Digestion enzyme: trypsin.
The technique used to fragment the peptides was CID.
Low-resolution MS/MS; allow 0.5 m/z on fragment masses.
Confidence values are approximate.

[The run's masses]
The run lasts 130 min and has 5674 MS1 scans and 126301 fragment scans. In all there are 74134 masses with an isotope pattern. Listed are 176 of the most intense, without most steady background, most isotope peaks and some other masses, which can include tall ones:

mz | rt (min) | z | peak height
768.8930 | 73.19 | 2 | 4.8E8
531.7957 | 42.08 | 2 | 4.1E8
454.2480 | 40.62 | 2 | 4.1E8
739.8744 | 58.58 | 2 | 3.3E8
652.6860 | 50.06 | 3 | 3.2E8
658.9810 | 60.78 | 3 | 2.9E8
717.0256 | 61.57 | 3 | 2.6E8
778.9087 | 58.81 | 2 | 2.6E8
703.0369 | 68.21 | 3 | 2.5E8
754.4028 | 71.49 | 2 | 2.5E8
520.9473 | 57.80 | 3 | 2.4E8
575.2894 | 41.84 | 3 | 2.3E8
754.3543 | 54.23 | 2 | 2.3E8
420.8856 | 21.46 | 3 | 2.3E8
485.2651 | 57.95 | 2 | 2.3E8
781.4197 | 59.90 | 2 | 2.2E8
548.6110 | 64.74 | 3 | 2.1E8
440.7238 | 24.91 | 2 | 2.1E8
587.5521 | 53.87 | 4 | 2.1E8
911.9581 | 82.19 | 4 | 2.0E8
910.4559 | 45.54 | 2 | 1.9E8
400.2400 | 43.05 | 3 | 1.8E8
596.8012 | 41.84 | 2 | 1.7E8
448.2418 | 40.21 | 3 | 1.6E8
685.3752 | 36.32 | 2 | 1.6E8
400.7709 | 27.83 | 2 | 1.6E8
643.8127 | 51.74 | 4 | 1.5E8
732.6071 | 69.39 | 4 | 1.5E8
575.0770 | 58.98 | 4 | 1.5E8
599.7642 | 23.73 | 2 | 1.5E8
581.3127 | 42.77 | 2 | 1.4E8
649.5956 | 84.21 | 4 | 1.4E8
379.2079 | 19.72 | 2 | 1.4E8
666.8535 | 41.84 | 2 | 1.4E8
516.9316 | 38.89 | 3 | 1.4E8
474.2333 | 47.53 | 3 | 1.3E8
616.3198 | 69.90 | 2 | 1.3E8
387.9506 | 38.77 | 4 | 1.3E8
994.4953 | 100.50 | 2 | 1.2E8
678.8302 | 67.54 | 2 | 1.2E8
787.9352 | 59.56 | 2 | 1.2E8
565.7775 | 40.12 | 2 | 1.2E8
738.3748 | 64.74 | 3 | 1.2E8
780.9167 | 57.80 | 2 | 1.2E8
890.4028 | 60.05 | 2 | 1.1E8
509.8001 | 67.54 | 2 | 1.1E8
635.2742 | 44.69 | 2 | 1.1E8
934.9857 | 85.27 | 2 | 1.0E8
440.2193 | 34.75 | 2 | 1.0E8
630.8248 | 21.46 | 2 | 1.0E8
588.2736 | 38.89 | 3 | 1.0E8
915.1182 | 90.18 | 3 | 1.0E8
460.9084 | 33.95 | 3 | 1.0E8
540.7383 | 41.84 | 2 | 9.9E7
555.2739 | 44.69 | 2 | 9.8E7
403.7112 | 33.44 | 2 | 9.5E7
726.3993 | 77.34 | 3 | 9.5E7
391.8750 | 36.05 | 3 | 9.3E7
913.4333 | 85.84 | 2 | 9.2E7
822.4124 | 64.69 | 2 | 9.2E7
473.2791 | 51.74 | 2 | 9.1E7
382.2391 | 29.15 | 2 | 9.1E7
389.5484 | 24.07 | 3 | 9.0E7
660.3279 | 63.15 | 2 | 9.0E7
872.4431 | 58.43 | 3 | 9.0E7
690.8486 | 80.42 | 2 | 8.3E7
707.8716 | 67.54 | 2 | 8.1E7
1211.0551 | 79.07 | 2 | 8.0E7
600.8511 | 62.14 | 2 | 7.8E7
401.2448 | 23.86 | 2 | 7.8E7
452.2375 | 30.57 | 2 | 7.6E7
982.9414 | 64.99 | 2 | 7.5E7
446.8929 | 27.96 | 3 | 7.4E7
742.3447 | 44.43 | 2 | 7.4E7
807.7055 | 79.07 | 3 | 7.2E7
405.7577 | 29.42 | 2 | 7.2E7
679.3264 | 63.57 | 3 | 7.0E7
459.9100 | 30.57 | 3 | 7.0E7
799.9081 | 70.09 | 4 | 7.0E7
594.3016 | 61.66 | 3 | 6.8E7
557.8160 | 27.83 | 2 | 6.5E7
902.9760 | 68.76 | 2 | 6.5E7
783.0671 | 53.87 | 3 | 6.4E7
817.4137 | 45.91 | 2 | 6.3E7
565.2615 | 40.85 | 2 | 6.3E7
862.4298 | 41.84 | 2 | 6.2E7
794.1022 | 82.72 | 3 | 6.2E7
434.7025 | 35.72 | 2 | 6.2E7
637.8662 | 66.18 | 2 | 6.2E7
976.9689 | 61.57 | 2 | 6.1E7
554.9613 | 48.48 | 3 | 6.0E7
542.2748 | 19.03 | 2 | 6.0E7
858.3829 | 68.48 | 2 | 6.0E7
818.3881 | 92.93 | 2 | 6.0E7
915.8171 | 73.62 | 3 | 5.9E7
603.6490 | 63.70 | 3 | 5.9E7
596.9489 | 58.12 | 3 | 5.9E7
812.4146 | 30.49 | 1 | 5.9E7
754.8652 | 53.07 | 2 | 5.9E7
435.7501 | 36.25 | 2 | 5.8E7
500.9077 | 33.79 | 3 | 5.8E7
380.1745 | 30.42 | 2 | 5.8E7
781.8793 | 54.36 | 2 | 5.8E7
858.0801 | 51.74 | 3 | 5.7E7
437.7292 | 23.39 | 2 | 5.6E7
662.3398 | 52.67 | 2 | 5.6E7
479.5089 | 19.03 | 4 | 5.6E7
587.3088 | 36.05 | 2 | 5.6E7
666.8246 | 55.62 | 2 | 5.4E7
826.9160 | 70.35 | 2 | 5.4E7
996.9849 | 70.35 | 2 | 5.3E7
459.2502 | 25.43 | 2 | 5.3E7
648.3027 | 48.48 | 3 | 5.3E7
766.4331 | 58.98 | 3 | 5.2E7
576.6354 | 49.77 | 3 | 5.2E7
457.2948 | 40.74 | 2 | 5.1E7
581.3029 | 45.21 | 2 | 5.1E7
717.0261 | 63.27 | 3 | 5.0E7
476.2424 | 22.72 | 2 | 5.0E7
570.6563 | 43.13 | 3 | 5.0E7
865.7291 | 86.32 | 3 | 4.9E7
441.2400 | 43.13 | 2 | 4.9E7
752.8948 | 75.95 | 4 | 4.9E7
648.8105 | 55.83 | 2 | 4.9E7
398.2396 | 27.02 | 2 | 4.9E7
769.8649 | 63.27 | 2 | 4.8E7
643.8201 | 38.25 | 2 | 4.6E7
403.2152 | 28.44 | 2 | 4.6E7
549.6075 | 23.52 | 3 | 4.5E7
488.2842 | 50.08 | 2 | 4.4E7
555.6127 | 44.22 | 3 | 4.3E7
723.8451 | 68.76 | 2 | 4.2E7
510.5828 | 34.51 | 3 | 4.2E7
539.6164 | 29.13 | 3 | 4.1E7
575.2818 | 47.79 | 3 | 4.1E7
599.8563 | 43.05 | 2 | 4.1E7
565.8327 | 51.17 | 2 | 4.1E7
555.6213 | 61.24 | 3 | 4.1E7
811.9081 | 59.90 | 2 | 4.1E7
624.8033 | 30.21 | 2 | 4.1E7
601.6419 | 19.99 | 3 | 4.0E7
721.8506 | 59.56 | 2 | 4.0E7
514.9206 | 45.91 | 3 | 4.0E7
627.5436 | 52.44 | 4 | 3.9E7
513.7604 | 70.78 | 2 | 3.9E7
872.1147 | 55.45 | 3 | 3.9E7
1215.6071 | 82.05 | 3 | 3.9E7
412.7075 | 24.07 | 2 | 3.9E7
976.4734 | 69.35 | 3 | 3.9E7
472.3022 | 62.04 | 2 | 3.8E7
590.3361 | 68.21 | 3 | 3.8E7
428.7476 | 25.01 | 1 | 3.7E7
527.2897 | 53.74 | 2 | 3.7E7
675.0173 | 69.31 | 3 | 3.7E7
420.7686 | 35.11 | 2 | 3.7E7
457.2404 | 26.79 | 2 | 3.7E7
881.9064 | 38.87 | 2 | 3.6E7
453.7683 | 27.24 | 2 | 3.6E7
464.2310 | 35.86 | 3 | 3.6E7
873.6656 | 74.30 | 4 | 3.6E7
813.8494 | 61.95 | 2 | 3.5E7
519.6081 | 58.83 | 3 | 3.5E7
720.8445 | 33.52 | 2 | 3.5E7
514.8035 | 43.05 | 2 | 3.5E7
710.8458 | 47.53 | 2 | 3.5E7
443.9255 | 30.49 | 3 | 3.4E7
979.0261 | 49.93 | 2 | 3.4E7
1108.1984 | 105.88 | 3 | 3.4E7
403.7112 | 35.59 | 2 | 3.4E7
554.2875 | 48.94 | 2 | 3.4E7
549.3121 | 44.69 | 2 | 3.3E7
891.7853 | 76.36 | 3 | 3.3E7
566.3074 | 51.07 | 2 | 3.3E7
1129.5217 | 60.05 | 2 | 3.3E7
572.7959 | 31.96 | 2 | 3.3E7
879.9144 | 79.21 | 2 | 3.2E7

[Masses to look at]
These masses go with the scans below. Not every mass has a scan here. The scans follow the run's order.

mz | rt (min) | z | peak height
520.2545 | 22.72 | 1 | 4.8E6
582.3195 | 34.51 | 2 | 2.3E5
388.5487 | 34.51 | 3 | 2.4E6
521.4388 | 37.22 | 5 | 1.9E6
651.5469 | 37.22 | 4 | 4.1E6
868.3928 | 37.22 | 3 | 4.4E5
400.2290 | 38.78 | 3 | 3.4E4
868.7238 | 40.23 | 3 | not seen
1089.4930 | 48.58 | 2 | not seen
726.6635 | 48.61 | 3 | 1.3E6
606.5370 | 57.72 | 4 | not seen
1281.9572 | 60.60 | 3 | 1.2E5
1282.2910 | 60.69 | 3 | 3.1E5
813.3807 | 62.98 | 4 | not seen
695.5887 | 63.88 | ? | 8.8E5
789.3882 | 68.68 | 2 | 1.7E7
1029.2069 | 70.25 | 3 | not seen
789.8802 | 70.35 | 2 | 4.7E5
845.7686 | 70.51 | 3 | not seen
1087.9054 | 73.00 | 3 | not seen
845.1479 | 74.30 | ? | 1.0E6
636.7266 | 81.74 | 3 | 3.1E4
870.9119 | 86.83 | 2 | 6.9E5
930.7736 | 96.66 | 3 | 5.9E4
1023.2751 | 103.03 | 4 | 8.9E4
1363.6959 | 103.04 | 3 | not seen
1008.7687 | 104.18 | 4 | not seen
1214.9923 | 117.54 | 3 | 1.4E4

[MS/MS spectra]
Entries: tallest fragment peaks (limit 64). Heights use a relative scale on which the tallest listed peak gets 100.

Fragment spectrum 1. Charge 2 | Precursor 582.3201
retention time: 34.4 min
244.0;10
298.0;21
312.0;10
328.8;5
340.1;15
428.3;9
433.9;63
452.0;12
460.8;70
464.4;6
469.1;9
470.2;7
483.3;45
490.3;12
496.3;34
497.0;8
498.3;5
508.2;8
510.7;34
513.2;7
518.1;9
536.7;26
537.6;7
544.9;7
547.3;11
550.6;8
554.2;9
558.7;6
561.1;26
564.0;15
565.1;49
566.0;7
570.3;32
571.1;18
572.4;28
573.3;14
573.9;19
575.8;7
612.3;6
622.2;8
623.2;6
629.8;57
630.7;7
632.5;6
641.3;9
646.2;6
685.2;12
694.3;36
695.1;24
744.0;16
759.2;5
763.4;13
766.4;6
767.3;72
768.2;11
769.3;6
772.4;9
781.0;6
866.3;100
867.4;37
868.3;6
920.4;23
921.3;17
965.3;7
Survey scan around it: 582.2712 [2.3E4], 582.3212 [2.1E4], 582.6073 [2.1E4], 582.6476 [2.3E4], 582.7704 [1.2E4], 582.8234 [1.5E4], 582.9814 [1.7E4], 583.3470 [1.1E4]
Top hit: TPVPFGGPHVR
Confidence: 99%
Assignments: 298.0: b3 | 433.9: y8++ | 483.3: y9++ | 490.3: y4-H2O | 508.2: y4 | 565.1: y5 | 566.0: y5 iso1 | 622.2: y6 | 866.3: y8 | 867.4: y8 iso1 | 965.3: y9

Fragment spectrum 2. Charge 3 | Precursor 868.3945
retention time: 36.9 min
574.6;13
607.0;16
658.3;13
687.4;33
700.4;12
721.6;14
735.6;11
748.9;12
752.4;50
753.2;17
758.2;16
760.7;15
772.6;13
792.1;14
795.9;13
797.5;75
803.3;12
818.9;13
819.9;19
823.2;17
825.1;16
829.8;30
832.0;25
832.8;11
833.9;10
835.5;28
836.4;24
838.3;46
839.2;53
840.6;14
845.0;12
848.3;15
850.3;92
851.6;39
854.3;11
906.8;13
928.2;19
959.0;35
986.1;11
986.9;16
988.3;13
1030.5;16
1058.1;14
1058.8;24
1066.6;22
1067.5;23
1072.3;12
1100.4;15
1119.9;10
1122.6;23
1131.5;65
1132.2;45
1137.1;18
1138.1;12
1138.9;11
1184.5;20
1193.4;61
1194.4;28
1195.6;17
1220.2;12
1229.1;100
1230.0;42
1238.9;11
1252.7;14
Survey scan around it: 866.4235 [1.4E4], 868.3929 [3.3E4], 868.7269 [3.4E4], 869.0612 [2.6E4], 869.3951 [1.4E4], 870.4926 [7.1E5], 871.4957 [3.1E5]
Top hit: VNKEC(cam)C(cam)HGDLLEC(cam)ADDRAELAK
Confidence: 99%
Assignments: 687.4: y6 | 752.4: y13++ | 797.5: y20+++ | 838.3: y15++ | 959.0: b16++ | 986.9: y17++ | 988.3: y9 | 1100.4: b9 | 1131.5: y19++ | 1137.1: b19++ | 1193.4: b20++ | 1195.6: y20++ or b10-H2O | 1229.1: b21++ | 1252.7: y21++

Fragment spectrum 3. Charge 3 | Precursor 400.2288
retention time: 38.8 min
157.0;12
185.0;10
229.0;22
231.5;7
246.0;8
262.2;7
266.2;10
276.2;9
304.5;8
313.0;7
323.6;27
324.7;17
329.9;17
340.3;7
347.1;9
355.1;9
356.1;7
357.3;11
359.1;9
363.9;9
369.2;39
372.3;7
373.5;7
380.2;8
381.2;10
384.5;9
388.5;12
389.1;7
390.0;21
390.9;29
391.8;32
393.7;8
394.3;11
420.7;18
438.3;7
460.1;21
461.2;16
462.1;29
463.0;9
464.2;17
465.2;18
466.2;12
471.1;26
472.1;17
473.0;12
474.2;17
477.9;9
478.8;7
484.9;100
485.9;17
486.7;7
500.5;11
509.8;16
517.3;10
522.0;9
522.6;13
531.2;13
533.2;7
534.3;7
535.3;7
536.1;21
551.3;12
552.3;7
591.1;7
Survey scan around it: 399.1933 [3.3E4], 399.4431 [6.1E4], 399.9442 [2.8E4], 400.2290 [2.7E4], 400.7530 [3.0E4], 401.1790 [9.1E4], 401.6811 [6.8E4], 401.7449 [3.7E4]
Top hit: LRPALGECLAR
Confidence: 99%
Assignments: 246.0: y2 | 276.2: b5++ | 359.1: y3 | 369.2: b7++ | 381.2: y7++ | 420.7: b8++ | 438.3: b4 | 462.1: y4 | 463.0: y4 iso1 | 465.2: y9++ | 551.3: b5

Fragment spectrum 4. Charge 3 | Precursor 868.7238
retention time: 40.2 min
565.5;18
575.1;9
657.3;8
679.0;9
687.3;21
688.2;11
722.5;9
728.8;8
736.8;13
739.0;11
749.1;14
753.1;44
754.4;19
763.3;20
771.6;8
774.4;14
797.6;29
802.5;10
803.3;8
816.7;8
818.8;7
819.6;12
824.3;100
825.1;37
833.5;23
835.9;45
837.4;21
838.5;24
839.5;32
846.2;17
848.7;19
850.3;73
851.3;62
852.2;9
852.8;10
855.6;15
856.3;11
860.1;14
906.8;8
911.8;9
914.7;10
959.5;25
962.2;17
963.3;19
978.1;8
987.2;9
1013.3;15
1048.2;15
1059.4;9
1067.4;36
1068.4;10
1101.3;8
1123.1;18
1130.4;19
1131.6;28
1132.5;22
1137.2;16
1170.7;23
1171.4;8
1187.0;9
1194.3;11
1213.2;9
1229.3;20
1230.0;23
Compared with scan 2, this peptide measures about 0.99 Da heavier. Shared peaks include that scan's y6, y15++, y17++ and y19++.
Top hit: VN(deam)KEC(cam)C(cam)HGDLLEC(cam)ADDRAELAK
Confidence: 90%
Runners-up: VNKEC(cam)C(cam)HGDLLEC(cam)ADDRAELAK at M+1 (5%)
Assignments (top candidate): 687.3: y6 | 688.2: y6 iso1 | 728.8: b12++ | 774.4: b6-H2O | 802.5: y7 | 838.5: y15++ | 906.8: y16++ | 959.5: b16++ | 978.1: y17-H2O++ | 987.2: y17++ | 1067.4: y18++ | 1101.3: b9 | 1131.6: y19++ | 1194.3: b20++

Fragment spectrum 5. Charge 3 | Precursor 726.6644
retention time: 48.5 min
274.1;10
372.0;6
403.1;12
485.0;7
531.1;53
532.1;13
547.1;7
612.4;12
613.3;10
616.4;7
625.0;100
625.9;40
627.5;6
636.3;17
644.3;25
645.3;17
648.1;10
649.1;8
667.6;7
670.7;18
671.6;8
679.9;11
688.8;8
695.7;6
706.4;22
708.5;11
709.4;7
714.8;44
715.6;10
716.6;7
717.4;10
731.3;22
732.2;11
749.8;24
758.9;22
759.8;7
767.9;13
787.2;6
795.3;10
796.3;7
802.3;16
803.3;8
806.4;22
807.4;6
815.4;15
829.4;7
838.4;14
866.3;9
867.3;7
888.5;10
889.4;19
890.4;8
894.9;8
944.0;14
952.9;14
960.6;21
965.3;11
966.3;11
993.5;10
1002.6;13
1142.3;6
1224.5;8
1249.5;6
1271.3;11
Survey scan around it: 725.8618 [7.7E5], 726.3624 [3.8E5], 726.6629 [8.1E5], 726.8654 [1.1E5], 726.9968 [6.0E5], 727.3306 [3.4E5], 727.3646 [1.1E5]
Top hit: EEMLNQHDYESASLQEVR
Confidence: 99%
Assignments: 274.1: y2 | 372.0: b3-H2O | 403.1: y3 | 485.0: b4-H2O | 531.1: y4 | 532.1: y4 iso1 | 636.3: b10-H2O++ | 644.3: y5 | 679.9: b11-H2O++ | 688.8: b11++ | 717.4: y12++ | 731.3: y6 | 732.2: y6 iso1 | 758.9: b13-H2O++ | 767.9: b13++ | 802.3: y7 | 803.3: y7 iso1 | 815.4: b14-H2O++ | 829.4: y14-H2O++ | 838.4: y14++ | 888.5: b15++ | 889.4: y8 | 890.4: y8 iso1 | 894.9: y15++ | 944.0: b16-H2O++ | 952.9: b16++ | 960.6: y16++ | 993.5: b17-H2O++ | 1002.6: b17++ | 1142.3: b9-H2O

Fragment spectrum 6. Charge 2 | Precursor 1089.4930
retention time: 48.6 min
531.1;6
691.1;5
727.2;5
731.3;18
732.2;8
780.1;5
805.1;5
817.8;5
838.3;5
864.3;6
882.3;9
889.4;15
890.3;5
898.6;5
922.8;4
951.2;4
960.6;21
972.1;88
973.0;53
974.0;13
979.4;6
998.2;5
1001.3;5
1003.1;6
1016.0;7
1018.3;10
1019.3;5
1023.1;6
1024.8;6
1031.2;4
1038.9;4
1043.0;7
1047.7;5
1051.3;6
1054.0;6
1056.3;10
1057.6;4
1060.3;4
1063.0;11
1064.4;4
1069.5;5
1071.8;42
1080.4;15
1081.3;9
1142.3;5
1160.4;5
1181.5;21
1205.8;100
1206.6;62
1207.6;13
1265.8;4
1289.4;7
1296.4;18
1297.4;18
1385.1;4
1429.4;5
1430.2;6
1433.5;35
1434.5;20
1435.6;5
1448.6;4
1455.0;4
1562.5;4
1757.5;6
Same neutral mass as scan 5, at another charge and at about the same time. Shared peaks include that scan's y4, y6, y8, y14++ and y16++.
Top hit: EEMLNQHDYESASLQEVR
Confidence: 99%
Assignments: 531.1: y4 | 727.2: b6-H2O | 731.3: y6 | 732.2: y6 iso1 | 838.3: y14++ | 864.3: b7-H2O | 882.3: b7 | 889.4: y8 | 890.3: y8 iso1 | 960.6: y16++ | 979.4: b8-H2O | 1001.3: y9-NH3 | 1018.3: y9 | 1019.3: y9 iso1 | 1024.8: y17++ | 1080.4: precursor-H2O++ | 1142.3: b9-H2O | 1160.4: b9 | 1181.5: y10 | 1289.4: b10 | 1296.4: y11 | 1297.4: y11 iso1 | 1433.5: y12 | 1434.5: y12 iso1

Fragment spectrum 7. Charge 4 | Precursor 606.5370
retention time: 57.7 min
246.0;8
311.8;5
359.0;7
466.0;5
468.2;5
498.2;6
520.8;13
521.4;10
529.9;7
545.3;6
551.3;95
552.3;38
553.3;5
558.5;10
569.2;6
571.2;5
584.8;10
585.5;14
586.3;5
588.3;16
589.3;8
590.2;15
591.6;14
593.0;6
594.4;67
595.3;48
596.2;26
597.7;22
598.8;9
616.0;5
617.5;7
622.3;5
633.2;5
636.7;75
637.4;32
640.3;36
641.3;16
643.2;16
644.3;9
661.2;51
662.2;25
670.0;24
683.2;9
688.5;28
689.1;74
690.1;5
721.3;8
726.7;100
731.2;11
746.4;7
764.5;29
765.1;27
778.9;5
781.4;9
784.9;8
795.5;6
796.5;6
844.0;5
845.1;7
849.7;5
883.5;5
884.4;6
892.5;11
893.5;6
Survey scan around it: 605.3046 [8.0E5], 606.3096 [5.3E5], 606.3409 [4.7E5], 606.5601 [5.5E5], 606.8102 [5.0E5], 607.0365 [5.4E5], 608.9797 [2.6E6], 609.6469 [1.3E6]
Top hit: no peptide assigned

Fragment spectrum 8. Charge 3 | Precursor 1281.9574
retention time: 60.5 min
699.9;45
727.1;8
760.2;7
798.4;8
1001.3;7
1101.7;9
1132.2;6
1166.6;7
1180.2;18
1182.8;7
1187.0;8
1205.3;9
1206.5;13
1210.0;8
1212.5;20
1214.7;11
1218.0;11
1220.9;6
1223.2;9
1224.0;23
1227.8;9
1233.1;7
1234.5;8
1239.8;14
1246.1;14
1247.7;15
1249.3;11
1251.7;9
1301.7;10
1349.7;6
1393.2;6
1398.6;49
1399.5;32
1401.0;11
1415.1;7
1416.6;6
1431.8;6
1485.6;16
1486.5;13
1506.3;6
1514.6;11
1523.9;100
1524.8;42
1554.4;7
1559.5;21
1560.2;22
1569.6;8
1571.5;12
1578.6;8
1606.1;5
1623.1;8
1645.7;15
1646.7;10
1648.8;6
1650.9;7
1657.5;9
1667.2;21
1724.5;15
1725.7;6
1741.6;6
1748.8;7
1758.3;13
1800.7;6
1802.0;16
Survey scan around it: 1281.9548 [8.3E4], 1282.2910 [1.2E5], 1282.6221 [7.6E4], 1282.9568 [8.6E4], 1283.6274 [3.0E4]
Top hit: LLAVDSGAAPSDDKGSSAVTNELC(cam)SPPGSSNVAGTSLSPK
Confidence: 99%
Assignments: 699.9: y15++ | 727.1: b8 | 760.2: y8 | 798.4: b9 | 1001.3: y20++ | 1101.7: y22++ | 1180.2: b24++ or y24++ | 1182.8: y37+++ | 1206.5: y38+++ | 1212.5: b13 | 1214.7: b25-H2O++ | 1224.0: y25++ or b25++ | 1398.6: y15 | 1399.5: y15 iso1 | 1431.8: y29++ | 1485.6: y16 | 1486.5: y16 iso1 | 1514.6: y31-H2O++ | 1523.9: y31++ | 1559.5: y32++ | 1569.6: b33-NH3++ or b33-H2O++ | 1571.5: b17 | 1578.6: b33++ | 1623.1: y34++ | 1645.7: y17 | 1646.7: y17 iso1 | 1667.2: y35++ | 1724.5: y36++

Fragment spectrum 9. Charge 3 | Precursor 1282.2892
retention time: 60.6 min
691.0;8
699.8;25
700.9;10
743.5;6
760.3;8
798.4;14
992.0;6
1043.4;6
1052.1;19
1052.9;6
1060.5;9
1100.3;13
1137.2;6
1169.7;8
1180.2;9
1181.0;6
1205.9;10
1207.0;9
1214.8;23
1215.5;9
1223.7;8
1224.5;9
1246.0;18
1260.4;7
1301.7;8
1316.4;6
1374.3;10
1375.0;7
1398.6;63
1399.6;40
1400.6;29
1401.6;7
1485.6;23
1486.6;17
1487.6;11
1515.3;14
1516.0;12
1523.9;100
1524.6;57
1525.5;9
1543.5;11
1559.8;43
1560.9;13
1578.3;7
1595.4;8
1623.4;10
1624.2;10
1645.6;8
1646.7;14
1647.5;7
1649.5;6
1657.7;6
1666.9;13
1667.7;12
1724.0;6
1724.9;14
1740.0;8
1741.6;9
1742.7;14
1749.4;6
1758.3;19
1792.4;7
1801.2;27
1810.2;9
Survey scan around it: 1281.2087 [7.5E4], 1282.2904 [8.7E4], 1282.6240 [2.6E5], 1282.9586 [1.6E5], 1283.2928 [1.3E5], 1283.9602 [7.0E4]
Top hit: LLAVDSGAAPSDDKGSSAVTNELC(cam)SPPGSSNVAGTSLSPK at M+1
Confidence: 40%
Runners-up: LLAVDSGAAPSDDKGSSAVTN(deam)ELC(cam)SPPGSSNVAGTSLSPK (20%); anything else (40%)
Assignments (top candidate): 699.8: y15++ or b15++ | 760.3: y8 | 798.4: b9 | 1052.1: y21++ | 1060.5: y11 | 1100.3: b23++ | 1137.2: y23++ | 1180.2: b24++ | 1181.0: y24++ | 1223.7: b25++ | 1224.5: y25++ | 1301.7: y14 | 1316.4: y27++ | 1374.3: y28++ | 1398.6: y15 | 1399.6: y15 iso1 | 1485.6: y16 | 1486.6: y16 iso1 | 1523.9: y31++ | 1578.3: b33++ | 1623.4: y34++ | 1645.6: y17 | 1666.9: y35++ | 1741.6: b19 or y18-NH3 | 1801.2: b38++

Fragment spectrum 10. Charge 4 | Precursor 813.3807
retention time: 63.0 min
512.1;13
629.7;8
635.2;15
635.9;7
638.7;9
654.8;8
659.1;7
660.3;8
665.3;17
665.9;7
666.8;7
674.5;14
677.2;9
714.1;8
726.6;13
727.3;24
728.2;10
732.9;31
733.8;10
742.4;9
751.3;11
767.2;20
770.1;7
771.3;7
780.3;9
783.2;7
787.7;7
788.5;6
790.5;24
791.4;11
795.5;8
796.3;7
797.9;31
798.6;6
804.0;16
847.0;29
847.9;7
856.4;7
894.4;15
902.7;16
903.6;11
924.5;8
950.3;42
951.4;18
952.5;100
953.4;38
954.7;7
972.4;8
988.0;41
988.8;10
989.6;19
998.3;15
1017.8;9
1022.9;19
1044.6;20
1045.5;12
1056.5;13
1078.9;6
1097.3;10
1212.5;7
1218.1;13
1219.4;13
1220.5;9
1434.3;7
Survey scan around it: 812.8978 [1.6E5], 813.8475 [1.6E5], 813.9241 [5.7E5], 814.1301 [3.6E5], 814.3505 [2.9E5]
Top hit: LREVC(cam)GTPSYLAPEIIQC(cam)SMDDGHPGYGK
Confidence: 90%
Assignments: 638.7: b11++ | 659.1: y18+++ | 674.5: b12++ | 726.6: y13++ | 751.3: y20+++ | 780.3: y21+++ | 783.2: y14++ | 787.7: b14++ | 952.5: y17++ | 988.0: y18++ | 1044.6: y19++ or b18++ | 1078.9: b19-H2O++ | 1218.1: y22++

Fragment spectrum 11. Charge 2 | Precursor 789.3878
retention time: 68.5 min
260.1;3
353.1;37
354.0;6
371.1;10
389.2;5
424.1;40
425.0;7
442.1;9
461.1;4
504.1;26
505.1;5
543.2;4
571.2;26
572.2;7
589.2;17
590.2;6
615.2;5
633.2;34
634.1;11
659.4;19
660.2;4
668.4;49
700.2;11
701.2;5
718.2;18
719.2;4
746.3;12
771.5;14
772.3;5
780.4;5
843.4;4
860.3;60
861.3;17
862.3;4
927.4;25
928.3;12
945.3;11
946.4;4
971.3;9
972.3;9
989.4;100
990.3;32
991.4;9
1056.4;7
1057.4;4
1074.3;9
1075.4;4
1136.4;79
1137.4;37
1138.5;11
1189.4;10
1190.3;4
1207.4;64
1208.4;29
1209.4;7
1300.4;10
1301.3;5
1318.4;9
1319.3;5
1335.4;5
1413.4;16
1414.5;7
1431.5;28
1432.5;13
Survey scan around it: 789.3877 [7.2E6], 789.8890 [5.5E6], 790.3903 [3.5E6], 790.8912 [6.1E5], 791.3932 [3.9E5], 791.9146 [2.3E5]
Top hit: ELQAFENIEDEIK
Confidence: 99%
Assignments: 260.1: y2 | 353.1: b3-H2O | 371.1: b3 | 389.2: y3 | 424.1: b4-H2O | 442.1: b4 | 504.1: y4 | 505.1: y4 iso1 | 571.2: b5-H2O | 589.2: b5 | 590.2: b5 iso1 | 615.2: y5-H2O | 633.2: y5 | 634.1: y5 iso1 | 659.4: y11-H2O++ | 668.4: y11++ | 700.2: b6-H2O | 718.2: b6 | 719.2: b6 iso1 | 746.3: y6 | 780.4: precursor-H2O++ | 843.4: y7-NH3 | 860.3: y7 | 861.3: y7 iso1 | 927.4: b8-H2O | 945.3: b8 | 946.4: b8 iso1 | 971.3: y8-H2O | 989.4: y8 | 990.3: y8 iso1 | 1056.4: b9-H2O | 1074.3: b9 | 1075.4: b9 iso1 | 1136.4: y9 | 1137.4: y9 iso1 | 1189.4: b10 | 1190.3: b10 iso1 | 1207.4: y10 | 1208.4: y10 iso1 | 1300.4: b11-H2O | 1301.3: b11-H2O iso1 | 1318.4: b11 | 1319.3: b11 iso1 | 1335.4: y11 | 1431.5: b12 | 1432.5: b12 iso1

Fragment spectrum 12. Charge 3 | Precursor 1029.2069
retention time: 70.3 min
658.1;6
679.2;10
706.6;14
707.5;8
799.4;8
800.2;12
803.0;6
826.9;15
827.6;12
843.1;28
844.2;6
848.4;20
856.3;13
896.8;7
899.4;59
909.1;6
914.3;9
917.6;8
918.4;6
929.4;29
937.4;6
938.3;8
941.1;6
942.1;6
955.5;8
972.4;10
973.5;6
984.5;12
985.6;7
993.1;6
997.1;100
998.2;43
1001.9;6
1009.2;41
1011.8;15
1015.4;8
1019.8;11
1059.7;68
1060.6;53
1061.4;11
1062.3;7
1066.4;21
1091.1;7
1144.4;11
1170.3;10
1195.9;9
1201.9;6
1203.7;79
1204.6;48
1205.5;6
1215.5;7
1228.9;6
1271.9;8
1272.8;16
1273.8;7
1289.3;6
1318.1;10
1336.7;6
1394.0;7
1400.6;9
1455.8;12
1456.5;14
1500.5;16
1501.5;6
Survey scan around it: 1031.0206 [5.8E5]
Top hit: WILEHPESAYNLVNSPHLKPAWVLDR at M+1
Confidence: 60%
Runners-up: anything else (40%)
Assignments: 679.2: b5 | 856.3: y7 | 929.4: y24+++ | 984.5: y8 | 985.6: y8 iso1 | 1011.8: y17++ | 1203.7: y21++ | 1336.7: y23++ | 1455.8: b25++

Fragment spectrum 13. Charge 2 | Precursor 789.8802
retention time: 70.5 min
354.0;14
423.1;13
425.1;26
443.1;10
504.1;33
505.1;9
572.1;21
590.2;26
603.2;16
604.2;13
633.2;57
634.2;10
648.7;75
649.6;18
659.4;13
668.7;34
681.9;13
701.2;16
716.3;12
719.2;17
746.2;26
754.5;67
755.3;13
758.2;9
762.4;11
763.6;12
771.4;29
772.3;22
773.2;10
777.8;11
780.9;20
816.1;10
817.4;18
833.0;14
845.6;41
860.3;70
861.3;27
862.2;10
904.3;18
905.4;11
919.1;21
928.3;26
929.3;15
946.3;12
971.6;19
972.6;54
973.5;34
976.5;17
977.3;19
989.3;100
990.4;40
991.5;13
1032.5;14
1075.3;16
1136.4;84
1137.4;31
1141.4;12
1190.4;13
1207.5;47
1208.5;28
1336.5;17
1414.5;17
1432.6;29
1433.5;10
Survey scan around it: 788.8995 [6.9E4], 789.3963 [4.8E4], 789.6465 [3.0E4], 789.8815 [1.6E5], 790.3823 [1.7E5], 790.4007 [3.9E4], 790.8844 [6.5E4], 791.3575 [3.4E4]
Compared with scan 11, this peptide measures about 0.98 Da heavier. Recurring here: scan 11's y4, y5, y6, y7, y8, y9, y10 and y11++.
Top hit: ELQ(deam)AFENIEDEIK
Confidence: 98%
Assignments: 354.0: b3-H2O | 425.1: b4-H2O | 443.1: b4 | 504.1: y4 | 505.1: y4 iso1 | 572.1: b5-H2O | 590.2: b5 | 633.2: y5 | 634.2: y5 iso1 | 668.7: y11++ | 701.2: b6-H2O | 719.2: b6 | 746.2: y6 | 780.9: precursor-H2O++ | 816.1: b7-NH3 | 860.3: y7 | 861.3: y7 iso1 | 928.3: b8-H2O | 946.3: b8 | 989.3: y8 | 990.4: y8 iso1 | 1075.3: b9 | 1136.4: y9 | 1137.4: y9 iso1 | 1190.4: b10 | 1207.5: y10 | 1208.5: y10 iso1 | 1336.5: y11 | 1414.5: b12-H2O | 1432.6: b12 | 1433.5: b12 iso1

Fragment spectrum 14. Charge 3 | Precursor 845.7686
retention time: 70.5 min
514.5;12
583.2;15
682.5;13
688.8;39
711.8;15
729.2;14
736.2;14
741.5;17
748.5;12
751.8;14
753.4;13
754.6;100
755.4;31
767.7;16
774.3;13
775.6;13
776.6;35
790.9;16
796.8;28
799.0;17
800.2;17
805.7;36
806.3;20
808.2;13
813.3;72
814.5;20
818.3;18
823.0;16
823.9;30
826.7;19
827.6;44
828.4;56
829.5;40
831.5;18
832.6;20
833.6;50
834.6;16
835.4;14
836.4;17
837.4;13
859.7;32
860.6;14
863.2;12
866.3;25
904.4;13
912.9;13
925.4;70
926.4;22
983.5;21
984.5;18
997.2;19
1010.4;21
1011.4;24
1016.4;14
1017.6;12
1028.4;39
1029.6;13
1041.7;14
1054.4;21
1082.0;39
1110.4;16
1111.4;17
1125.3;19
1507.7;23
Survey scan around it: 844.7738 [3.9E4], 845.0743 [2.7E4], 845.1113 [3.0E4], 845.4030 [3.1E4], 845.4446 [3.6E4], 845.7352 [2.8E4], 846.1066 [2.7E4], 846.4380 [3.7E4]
Top hit: EQKEPVM(ox)AVPGDLAEPVPSLDLGK
Confidence: 90%
Assignments: 741.5: b14++ | 754.6: y15++ | 796.8: b15-H2O++ or y23-H2O+++ | 805.7: b15++ | 828.4: y8 | 912.9: y18++ | 925.4: y9 | 926.4: y9 iso1 | 1010.4: b9-H2O | 1011.4: b9-NH3 or y20++ | 1028.4: b9 | 1029.6: b9 iso1 | 1054.4: y10 | 1110.4: b21++ | 1507.7: y15

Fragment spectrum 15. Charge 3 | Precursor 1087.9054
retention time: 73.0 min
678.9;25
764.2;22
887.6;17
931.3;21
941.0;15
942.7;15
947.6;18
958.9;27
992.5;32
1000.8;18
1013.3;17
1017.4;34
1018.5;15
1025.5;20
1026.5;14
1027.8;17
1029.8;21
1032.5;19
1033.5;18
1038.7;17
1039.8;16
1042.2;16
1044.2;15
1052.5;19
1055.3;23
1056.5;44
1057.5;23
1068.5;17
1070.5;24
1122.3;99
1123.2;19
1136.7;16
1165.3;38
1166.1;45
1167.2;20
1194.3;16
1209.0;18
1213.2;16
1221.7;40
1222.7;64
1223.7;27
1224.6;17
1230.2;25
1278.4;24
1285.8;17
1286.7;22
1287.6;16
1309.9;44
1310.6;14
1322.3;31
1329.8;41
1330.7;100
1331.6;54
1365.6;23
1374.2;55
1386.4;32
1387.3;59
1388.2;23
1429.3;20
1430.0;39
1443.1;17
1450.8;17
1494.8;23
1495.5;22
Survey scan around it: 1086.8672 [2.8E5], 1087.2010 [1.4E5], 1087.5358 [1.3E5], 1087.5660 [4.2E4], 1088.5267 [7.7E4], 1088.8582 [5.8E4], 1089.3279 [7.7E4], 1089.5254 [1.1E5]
Top hit: VSTVQQC(cam)QSPTN(deam)YLQGLN(deam)GKPIIAAPVFTK
Confidence: 50%
Runners-up: VSTVQQC(cam)QSPTNYLQ(deam)GLN(deam)GKPIIAAPVFTK (15%); VSTVQQC(cam)QSPTNYLQGLN(deam)GKPIIAAPVFTK at M+1 (15%); anything else (20%)
Assignments (top candidate): 678.9: y13++ | 764.2: y15++ | 931.3: b8 | 992.5: y27+++ | 1038.7: y10-H2O | 1056.5: y10 | 1057.5: y10 iso1 | 1166.1: y22++ | 1209.0: b22++ | 1230.2: y23++ | 1310.6: y24++ | 1374.2: y25++ | 1494.8: b13

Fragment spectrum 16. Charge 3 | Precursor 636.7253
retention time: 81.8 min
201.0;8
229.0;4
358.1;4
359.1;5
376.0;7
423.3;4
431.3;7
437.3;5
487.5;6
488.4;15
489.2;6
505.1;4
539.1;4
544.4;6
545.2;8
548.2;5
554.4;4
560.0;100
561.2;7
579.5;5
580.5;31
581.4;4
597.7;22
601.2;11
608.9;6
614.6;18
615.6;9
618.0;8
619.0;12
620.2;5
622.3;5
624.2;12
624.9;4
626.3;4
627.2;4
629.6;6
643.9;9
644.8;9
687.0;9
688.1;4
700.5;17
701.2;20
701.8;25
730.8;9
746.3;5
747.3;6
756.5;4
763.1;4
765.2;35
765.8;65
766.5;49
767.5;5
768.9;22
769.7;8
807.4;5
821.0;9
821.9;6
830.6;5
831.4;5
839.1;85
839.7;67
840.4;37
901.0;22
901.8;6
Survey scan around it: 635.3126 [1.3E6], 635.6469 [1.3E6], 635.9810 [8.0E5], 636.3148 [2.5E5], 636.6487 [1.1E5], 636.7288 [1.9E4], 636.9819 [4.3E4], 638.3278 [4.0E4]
Top hit: not identified

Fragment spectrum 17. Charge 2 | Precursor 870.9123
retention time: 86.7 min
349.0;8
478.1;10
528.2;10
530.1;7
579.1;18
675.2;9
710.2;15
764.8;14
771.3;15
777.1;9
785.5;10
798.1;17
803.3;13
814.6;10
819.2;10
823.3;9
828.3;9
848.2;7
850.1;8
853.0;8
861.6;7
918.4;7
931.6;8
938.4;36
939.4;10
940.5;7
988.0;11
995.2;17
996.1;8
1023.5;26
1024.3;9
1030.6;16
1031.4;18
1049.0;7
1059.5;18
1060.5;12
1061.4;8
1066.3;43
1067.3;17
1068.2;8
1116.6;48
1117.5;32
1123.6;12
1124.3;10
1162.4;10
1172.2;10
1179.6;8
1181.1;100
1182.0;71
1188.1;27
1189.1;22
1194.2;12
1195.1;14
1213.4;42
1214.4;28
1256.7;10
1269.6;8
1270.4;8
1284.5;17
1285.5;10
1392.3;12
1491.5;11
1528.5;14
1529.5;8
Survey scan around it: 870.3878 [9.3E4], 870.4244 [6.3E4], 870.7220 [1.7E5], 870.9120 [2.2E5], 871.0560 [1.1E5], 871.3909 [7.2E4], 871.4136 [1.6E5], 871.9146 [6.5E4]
Top hit: LVDEAFQDLMTEVCK
Confidence: 99%
Assignments: 349.0: y3 | 478.1: y4 | 528.2: b5 | 579.1: y5 | 675.2: b6 | 710.2: y6 | 764.8: y13++ | 803.3: b7 | 823.3: y7 | 918.4: b8 | 938.4: y8 | 939.4: y8 iso1 | 1031.4: b9 | 1066.3: y9 | 1067.3: y9 iso1 | 1162.4: b10 | 1213.4: y10 | 1214.4: y10 iso1 | 1284.5: y11 | 1285.5: y11 iso1 | 1491.5: b13 | 1528.5: y13 | 1529.5: y13 iso1

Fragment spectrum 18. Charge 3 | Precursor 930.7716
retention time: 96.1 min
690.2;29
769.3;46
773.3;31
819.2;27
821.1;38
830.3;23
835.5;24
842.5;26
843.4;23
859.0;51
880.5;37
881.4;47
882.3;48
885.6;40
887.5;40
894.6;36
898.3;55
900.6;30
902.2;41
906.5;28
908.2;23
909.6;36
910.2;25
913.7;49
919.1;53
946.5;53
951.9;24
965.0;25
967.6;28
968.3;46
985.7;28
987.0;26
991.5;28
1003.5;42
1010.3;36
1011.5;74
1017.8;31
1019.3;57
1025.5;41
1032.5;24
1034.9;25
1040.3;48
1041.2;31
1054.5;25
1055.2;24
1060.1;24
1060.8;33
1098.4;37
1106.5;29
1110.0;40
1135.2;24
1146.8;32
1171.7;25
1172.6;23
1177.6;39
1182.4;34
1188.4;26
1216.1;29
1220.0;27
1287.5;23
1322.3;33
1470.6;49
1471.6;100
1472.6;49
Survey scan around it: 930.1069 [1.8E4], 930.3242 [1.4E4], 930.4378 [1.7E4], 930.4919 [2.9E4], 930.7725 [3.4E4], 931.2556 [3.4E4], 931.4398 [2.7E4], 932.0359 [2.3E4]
Top hit: SIQEVLVEMTDGGVDYSFEC(cam)IGNVK at M+1
Confidence: 35%
Runners-up: SIQEVLVEMTDGGVDYSFEC(cam)IGN(deam)VK (5%); anything else (60%)
Assignments (top candidate): 690.2: y6 | 769.3: b7 | 773.3: y14++ | 819.2: y7 | 830.3: y15++ | 881.4: y16++ | 898.3: b8 | 946.5: y17++ | 1060.8: y19++ | 1322.3: b24++

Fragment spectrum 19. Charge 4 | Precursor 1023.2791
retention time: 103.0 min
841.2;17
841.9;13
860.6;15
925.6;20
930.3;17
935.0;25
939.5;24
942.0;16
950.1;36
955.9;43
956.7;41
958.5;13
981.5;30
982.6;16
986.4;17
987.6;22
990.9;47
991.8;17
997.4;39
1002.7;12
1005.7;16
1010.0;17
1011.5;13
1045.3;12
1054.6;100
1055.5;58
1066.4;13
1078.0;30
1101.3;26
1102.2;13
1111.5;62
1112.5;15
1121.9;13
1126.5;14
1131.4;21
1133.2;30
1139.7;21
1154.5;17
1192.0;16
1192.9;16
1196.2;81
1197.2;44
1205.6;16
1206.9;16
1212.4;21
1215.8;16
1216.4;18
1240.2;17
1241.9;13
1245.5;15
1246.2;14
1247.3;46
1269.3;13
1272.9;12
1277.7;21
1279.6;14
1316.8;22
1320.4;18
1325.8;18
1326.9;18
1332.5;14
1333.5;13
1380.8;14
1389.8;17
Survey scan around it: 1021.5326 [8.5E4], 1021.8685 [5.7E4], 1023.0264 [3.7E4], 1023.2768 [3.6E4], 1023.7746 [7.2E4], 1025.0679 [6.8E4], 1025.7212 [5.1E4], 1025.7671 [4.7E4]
Top hit: LQIAAC(cam)SNQDPLQGTTGLIPLLGIDVWEHAYYLQYK at M+1
Confidence: 70%
Runners-up: anything else (30%)
Assignments: 935.0: b18++ | 986.4: b9 | 1054.6: y17++ | 1078.0: y28+++ | 1111.5: y18++ | 1196.2: y20++ | 1325.8: y23++ | 1389.8: y24++

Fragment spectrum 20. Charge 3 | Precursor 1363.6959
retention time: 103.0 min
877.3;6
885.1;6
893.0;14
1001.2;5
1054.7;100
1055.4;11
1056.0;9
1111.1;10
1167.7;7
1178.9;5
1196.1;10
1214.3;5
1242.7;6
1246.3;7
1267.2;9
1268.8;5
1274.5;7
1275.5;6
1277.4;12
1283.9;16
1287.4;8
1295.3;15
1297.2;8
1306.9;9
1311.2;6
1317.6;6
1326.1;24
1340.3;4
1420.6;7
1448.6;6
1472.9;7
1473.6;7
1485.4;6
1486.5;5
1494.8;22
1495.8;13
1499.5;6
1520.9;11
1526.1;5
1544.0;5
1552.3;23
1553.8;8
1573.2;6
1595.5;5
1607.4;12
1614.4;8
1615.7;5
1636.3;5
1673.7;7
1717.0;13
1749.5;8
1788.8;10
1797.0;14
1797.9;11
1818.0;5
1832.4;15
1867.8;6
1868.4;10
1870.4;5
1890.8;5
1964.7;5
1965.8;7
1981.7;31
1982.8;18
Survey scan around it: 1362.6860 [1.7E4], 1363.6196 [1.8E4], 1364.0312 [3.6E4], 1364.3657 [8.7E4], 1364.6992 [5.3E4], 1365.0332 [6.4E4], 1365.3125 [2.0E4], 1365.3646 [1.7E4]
Top hit: LQIAAC(cam)SNQDPLQGTTGLIPLLGIDVWEHAYYLQYK
Confidence: 99%
Assignments: 877.3: y6 | 893.0: y14++ | 1054.7: y17++ | 1111.1: y18++ | 1167.7: y19++ | 1196.1: y20++ | 1297.2: y22++ | 1326.1: y23++ or y35+++ | 1494.8: y26++ | 1552.3: y27++ | 1673.7: y29++ | 1717.0: y30++ | 1797.0: y31++ | 1832.4: y32++ | 1868.4: y33++ | 1981.7: b19 | 1982.8: b19 iso1

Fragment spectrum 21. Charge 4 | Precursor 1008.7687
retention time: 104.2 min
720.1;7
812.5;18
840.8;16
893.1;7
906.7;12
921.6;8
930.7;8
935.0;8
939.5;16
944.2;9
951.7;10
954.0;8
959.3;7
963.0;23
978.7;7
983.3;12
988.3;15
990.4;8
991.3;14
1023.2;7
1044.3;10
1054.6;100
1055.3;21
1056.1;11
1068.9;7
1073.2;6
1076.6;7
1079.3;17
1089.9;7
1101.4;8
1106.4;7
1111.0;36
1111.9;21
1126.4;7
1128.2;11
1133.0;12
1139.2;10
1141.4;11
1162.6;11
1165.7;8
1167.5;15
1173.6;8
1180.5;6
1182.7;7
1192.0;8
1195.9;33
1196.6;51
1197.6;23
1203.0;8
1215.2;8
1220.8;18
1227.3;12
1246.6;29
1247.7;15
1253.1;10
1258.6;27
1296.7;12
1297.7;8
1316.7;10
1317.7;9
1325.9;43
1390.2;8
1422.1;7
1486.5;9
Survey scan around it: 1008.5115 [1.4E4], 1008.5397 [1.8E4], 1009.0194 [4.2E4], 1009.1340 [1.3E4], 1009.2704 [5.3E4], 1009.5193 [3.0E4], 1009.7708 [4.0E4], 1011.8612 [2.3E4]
Relative to scan 20, the neutral mass is about 57.02 Da lighter. Recurring here: that scan's y14++, y17++, y18++ and y19++.
Top hit: LQIAACSNQDPLQGTTGLIPLLGIDVWEHAYYLQYK
Confidence: 90%
Assignments: 893.1: y14++ | 906.7: b18++ | 954.0: b19-H2O++ | 963.0: b19++ | 1044.3: b10 | 1054.6: y17++ | 1111.0: y18++ | 1141.4: b11 | 1167.5: y19++ | 1196.6: y20++ | 1246.6: y21++ | 1316.7: b26++ or y23-H2O++ | 1325.9: y23++ | 1390.2: y24++

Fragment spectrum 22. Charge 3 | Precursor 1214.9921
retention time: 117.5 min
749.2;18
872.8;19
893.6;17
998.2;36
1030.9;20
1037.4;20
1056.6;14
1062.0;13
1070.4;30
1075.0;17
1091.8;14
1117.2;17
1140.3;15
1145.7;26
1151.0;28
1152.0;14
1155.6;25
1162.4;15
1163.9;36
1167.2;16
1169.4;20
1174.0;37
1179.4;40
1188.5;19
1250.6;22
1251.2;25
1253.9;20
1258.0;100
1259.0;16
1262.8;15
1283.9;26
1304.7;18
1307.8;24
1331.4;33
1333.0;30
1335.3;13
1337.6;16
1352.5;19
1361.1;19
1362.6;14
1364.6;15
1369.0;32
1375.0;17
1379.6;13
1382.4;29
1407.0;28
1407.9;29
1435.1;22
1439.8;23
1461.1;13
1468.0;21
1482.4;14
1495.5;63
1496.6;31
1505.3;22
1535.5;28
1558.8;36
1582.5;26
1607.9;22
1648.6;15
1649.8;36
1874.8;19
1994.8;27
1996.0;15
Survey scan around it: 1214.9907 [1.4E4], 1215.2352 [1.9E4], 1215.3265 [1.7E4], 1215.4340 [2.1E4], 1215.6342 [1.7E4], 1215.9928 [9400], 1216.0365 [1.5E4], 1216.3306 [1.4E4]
Top hit: KSPVLQYLFFLAQIPIAMSPLSNNSLFLEYAK
Confidence: 90%
Assignments: 998.2: y18++ | 1030.9: b18++ | 1075.0: b19++ | 1179.4: b21++ | 1283.9: y23++ | 1337.6: b24++ | 1495.5: y13 | 1496.6: y13 iso1 | 1535.5: b13 | 1558.8: b28-NH3++ or b28-H2O++ | 1582.5: y14 | 1648.6: b14 | 1994.8: y18 | 1996.0: y18 iso1

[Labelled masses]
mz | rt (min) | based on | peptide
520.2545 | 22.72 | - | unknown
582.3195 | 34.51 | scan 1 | TPVPFGGPHVR
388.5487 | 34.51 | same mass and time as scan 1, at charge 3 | TPVPFGGPHVR
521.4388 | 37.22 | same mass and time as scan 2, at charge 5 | VNKEC(cam)C(cam)HGDLLEC(cam)ADDRAELAK
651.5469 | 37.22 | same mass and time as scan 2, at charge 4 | VNKEC(cam)C(cam)HGDLLEC(cam)ADDRAELAK
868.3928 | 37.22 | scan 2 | VNKEC(cam)C(cam)HGDLLEC(cam)ADDRAELAK
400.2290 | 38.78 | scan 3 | LRPALGECLAR
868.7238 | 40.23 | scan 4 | VN(deam)KEC(cam)C(cam)HGDLLEC(cam)ADDRAELAK
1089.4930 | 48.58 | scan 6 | EEMLNQHDYESASLQEVR
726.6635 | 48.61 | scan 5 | EEMLNQHDYESASLQEVR
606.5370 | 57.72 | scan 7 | unknown
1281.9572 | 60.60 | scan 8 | LLAVDSGAAPSDDKGSSAVTNELC(cam)SPPGSSNVAGTSLSPK
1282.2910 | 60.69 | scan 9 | LLAVDSGAAPSDDKGSSAVTNELC(cam)SPPGSSNVAGTSLSPK at M+1 (only a guess)
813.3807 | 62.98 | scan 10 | LREVC(cam)GTPSYLAPEIIQC(cam)SMDDGHPGYGK
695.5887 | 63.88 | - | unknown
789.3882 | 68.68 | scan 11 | ELQAFENIEDEIK
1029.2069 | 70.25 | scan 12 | WILEHPESAYNLVNSPHLKPAWVLDR at M+1 (uncertain)
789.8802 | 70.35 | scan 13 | ELQ(deam)AFENIEDEIK
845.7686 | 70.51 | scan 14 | EQKEPVM(ox)AVPGDLAEPVPSLDLGK
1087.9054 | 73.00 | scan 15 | VSTVQQC(cam)QSPTN(deam)YLQGLN(deam)GKPIIAAPVFTK (uncertain)
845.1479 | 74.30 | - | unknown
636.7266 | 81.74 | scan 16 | unknown
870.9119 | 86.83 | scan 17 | LVDEAFQDLMTEVCK
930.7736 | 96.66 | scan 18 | SIQEVLVEMTDGGVDYSFEC(cam)IGNVK at M+1 (only a guess)
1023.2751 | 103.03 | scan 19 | LQIAAC(cam)SNQDPLQGTTGLIPLLGIDVWEHAYYLQYK at M+1 (uncertain)
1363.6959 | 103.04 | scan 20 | LQIAAC(cam)SNQDPLQGTTGLIPLLGIDVWEHAYYLQYK
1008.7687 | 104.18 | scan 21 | LQIAACSNQDPLQGTTGLIPLLGIDVWEHAYYLQYK
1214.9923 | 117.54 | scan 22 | KSPVLQYLFFLAQIPIAMSPLSNNSLFLEYAK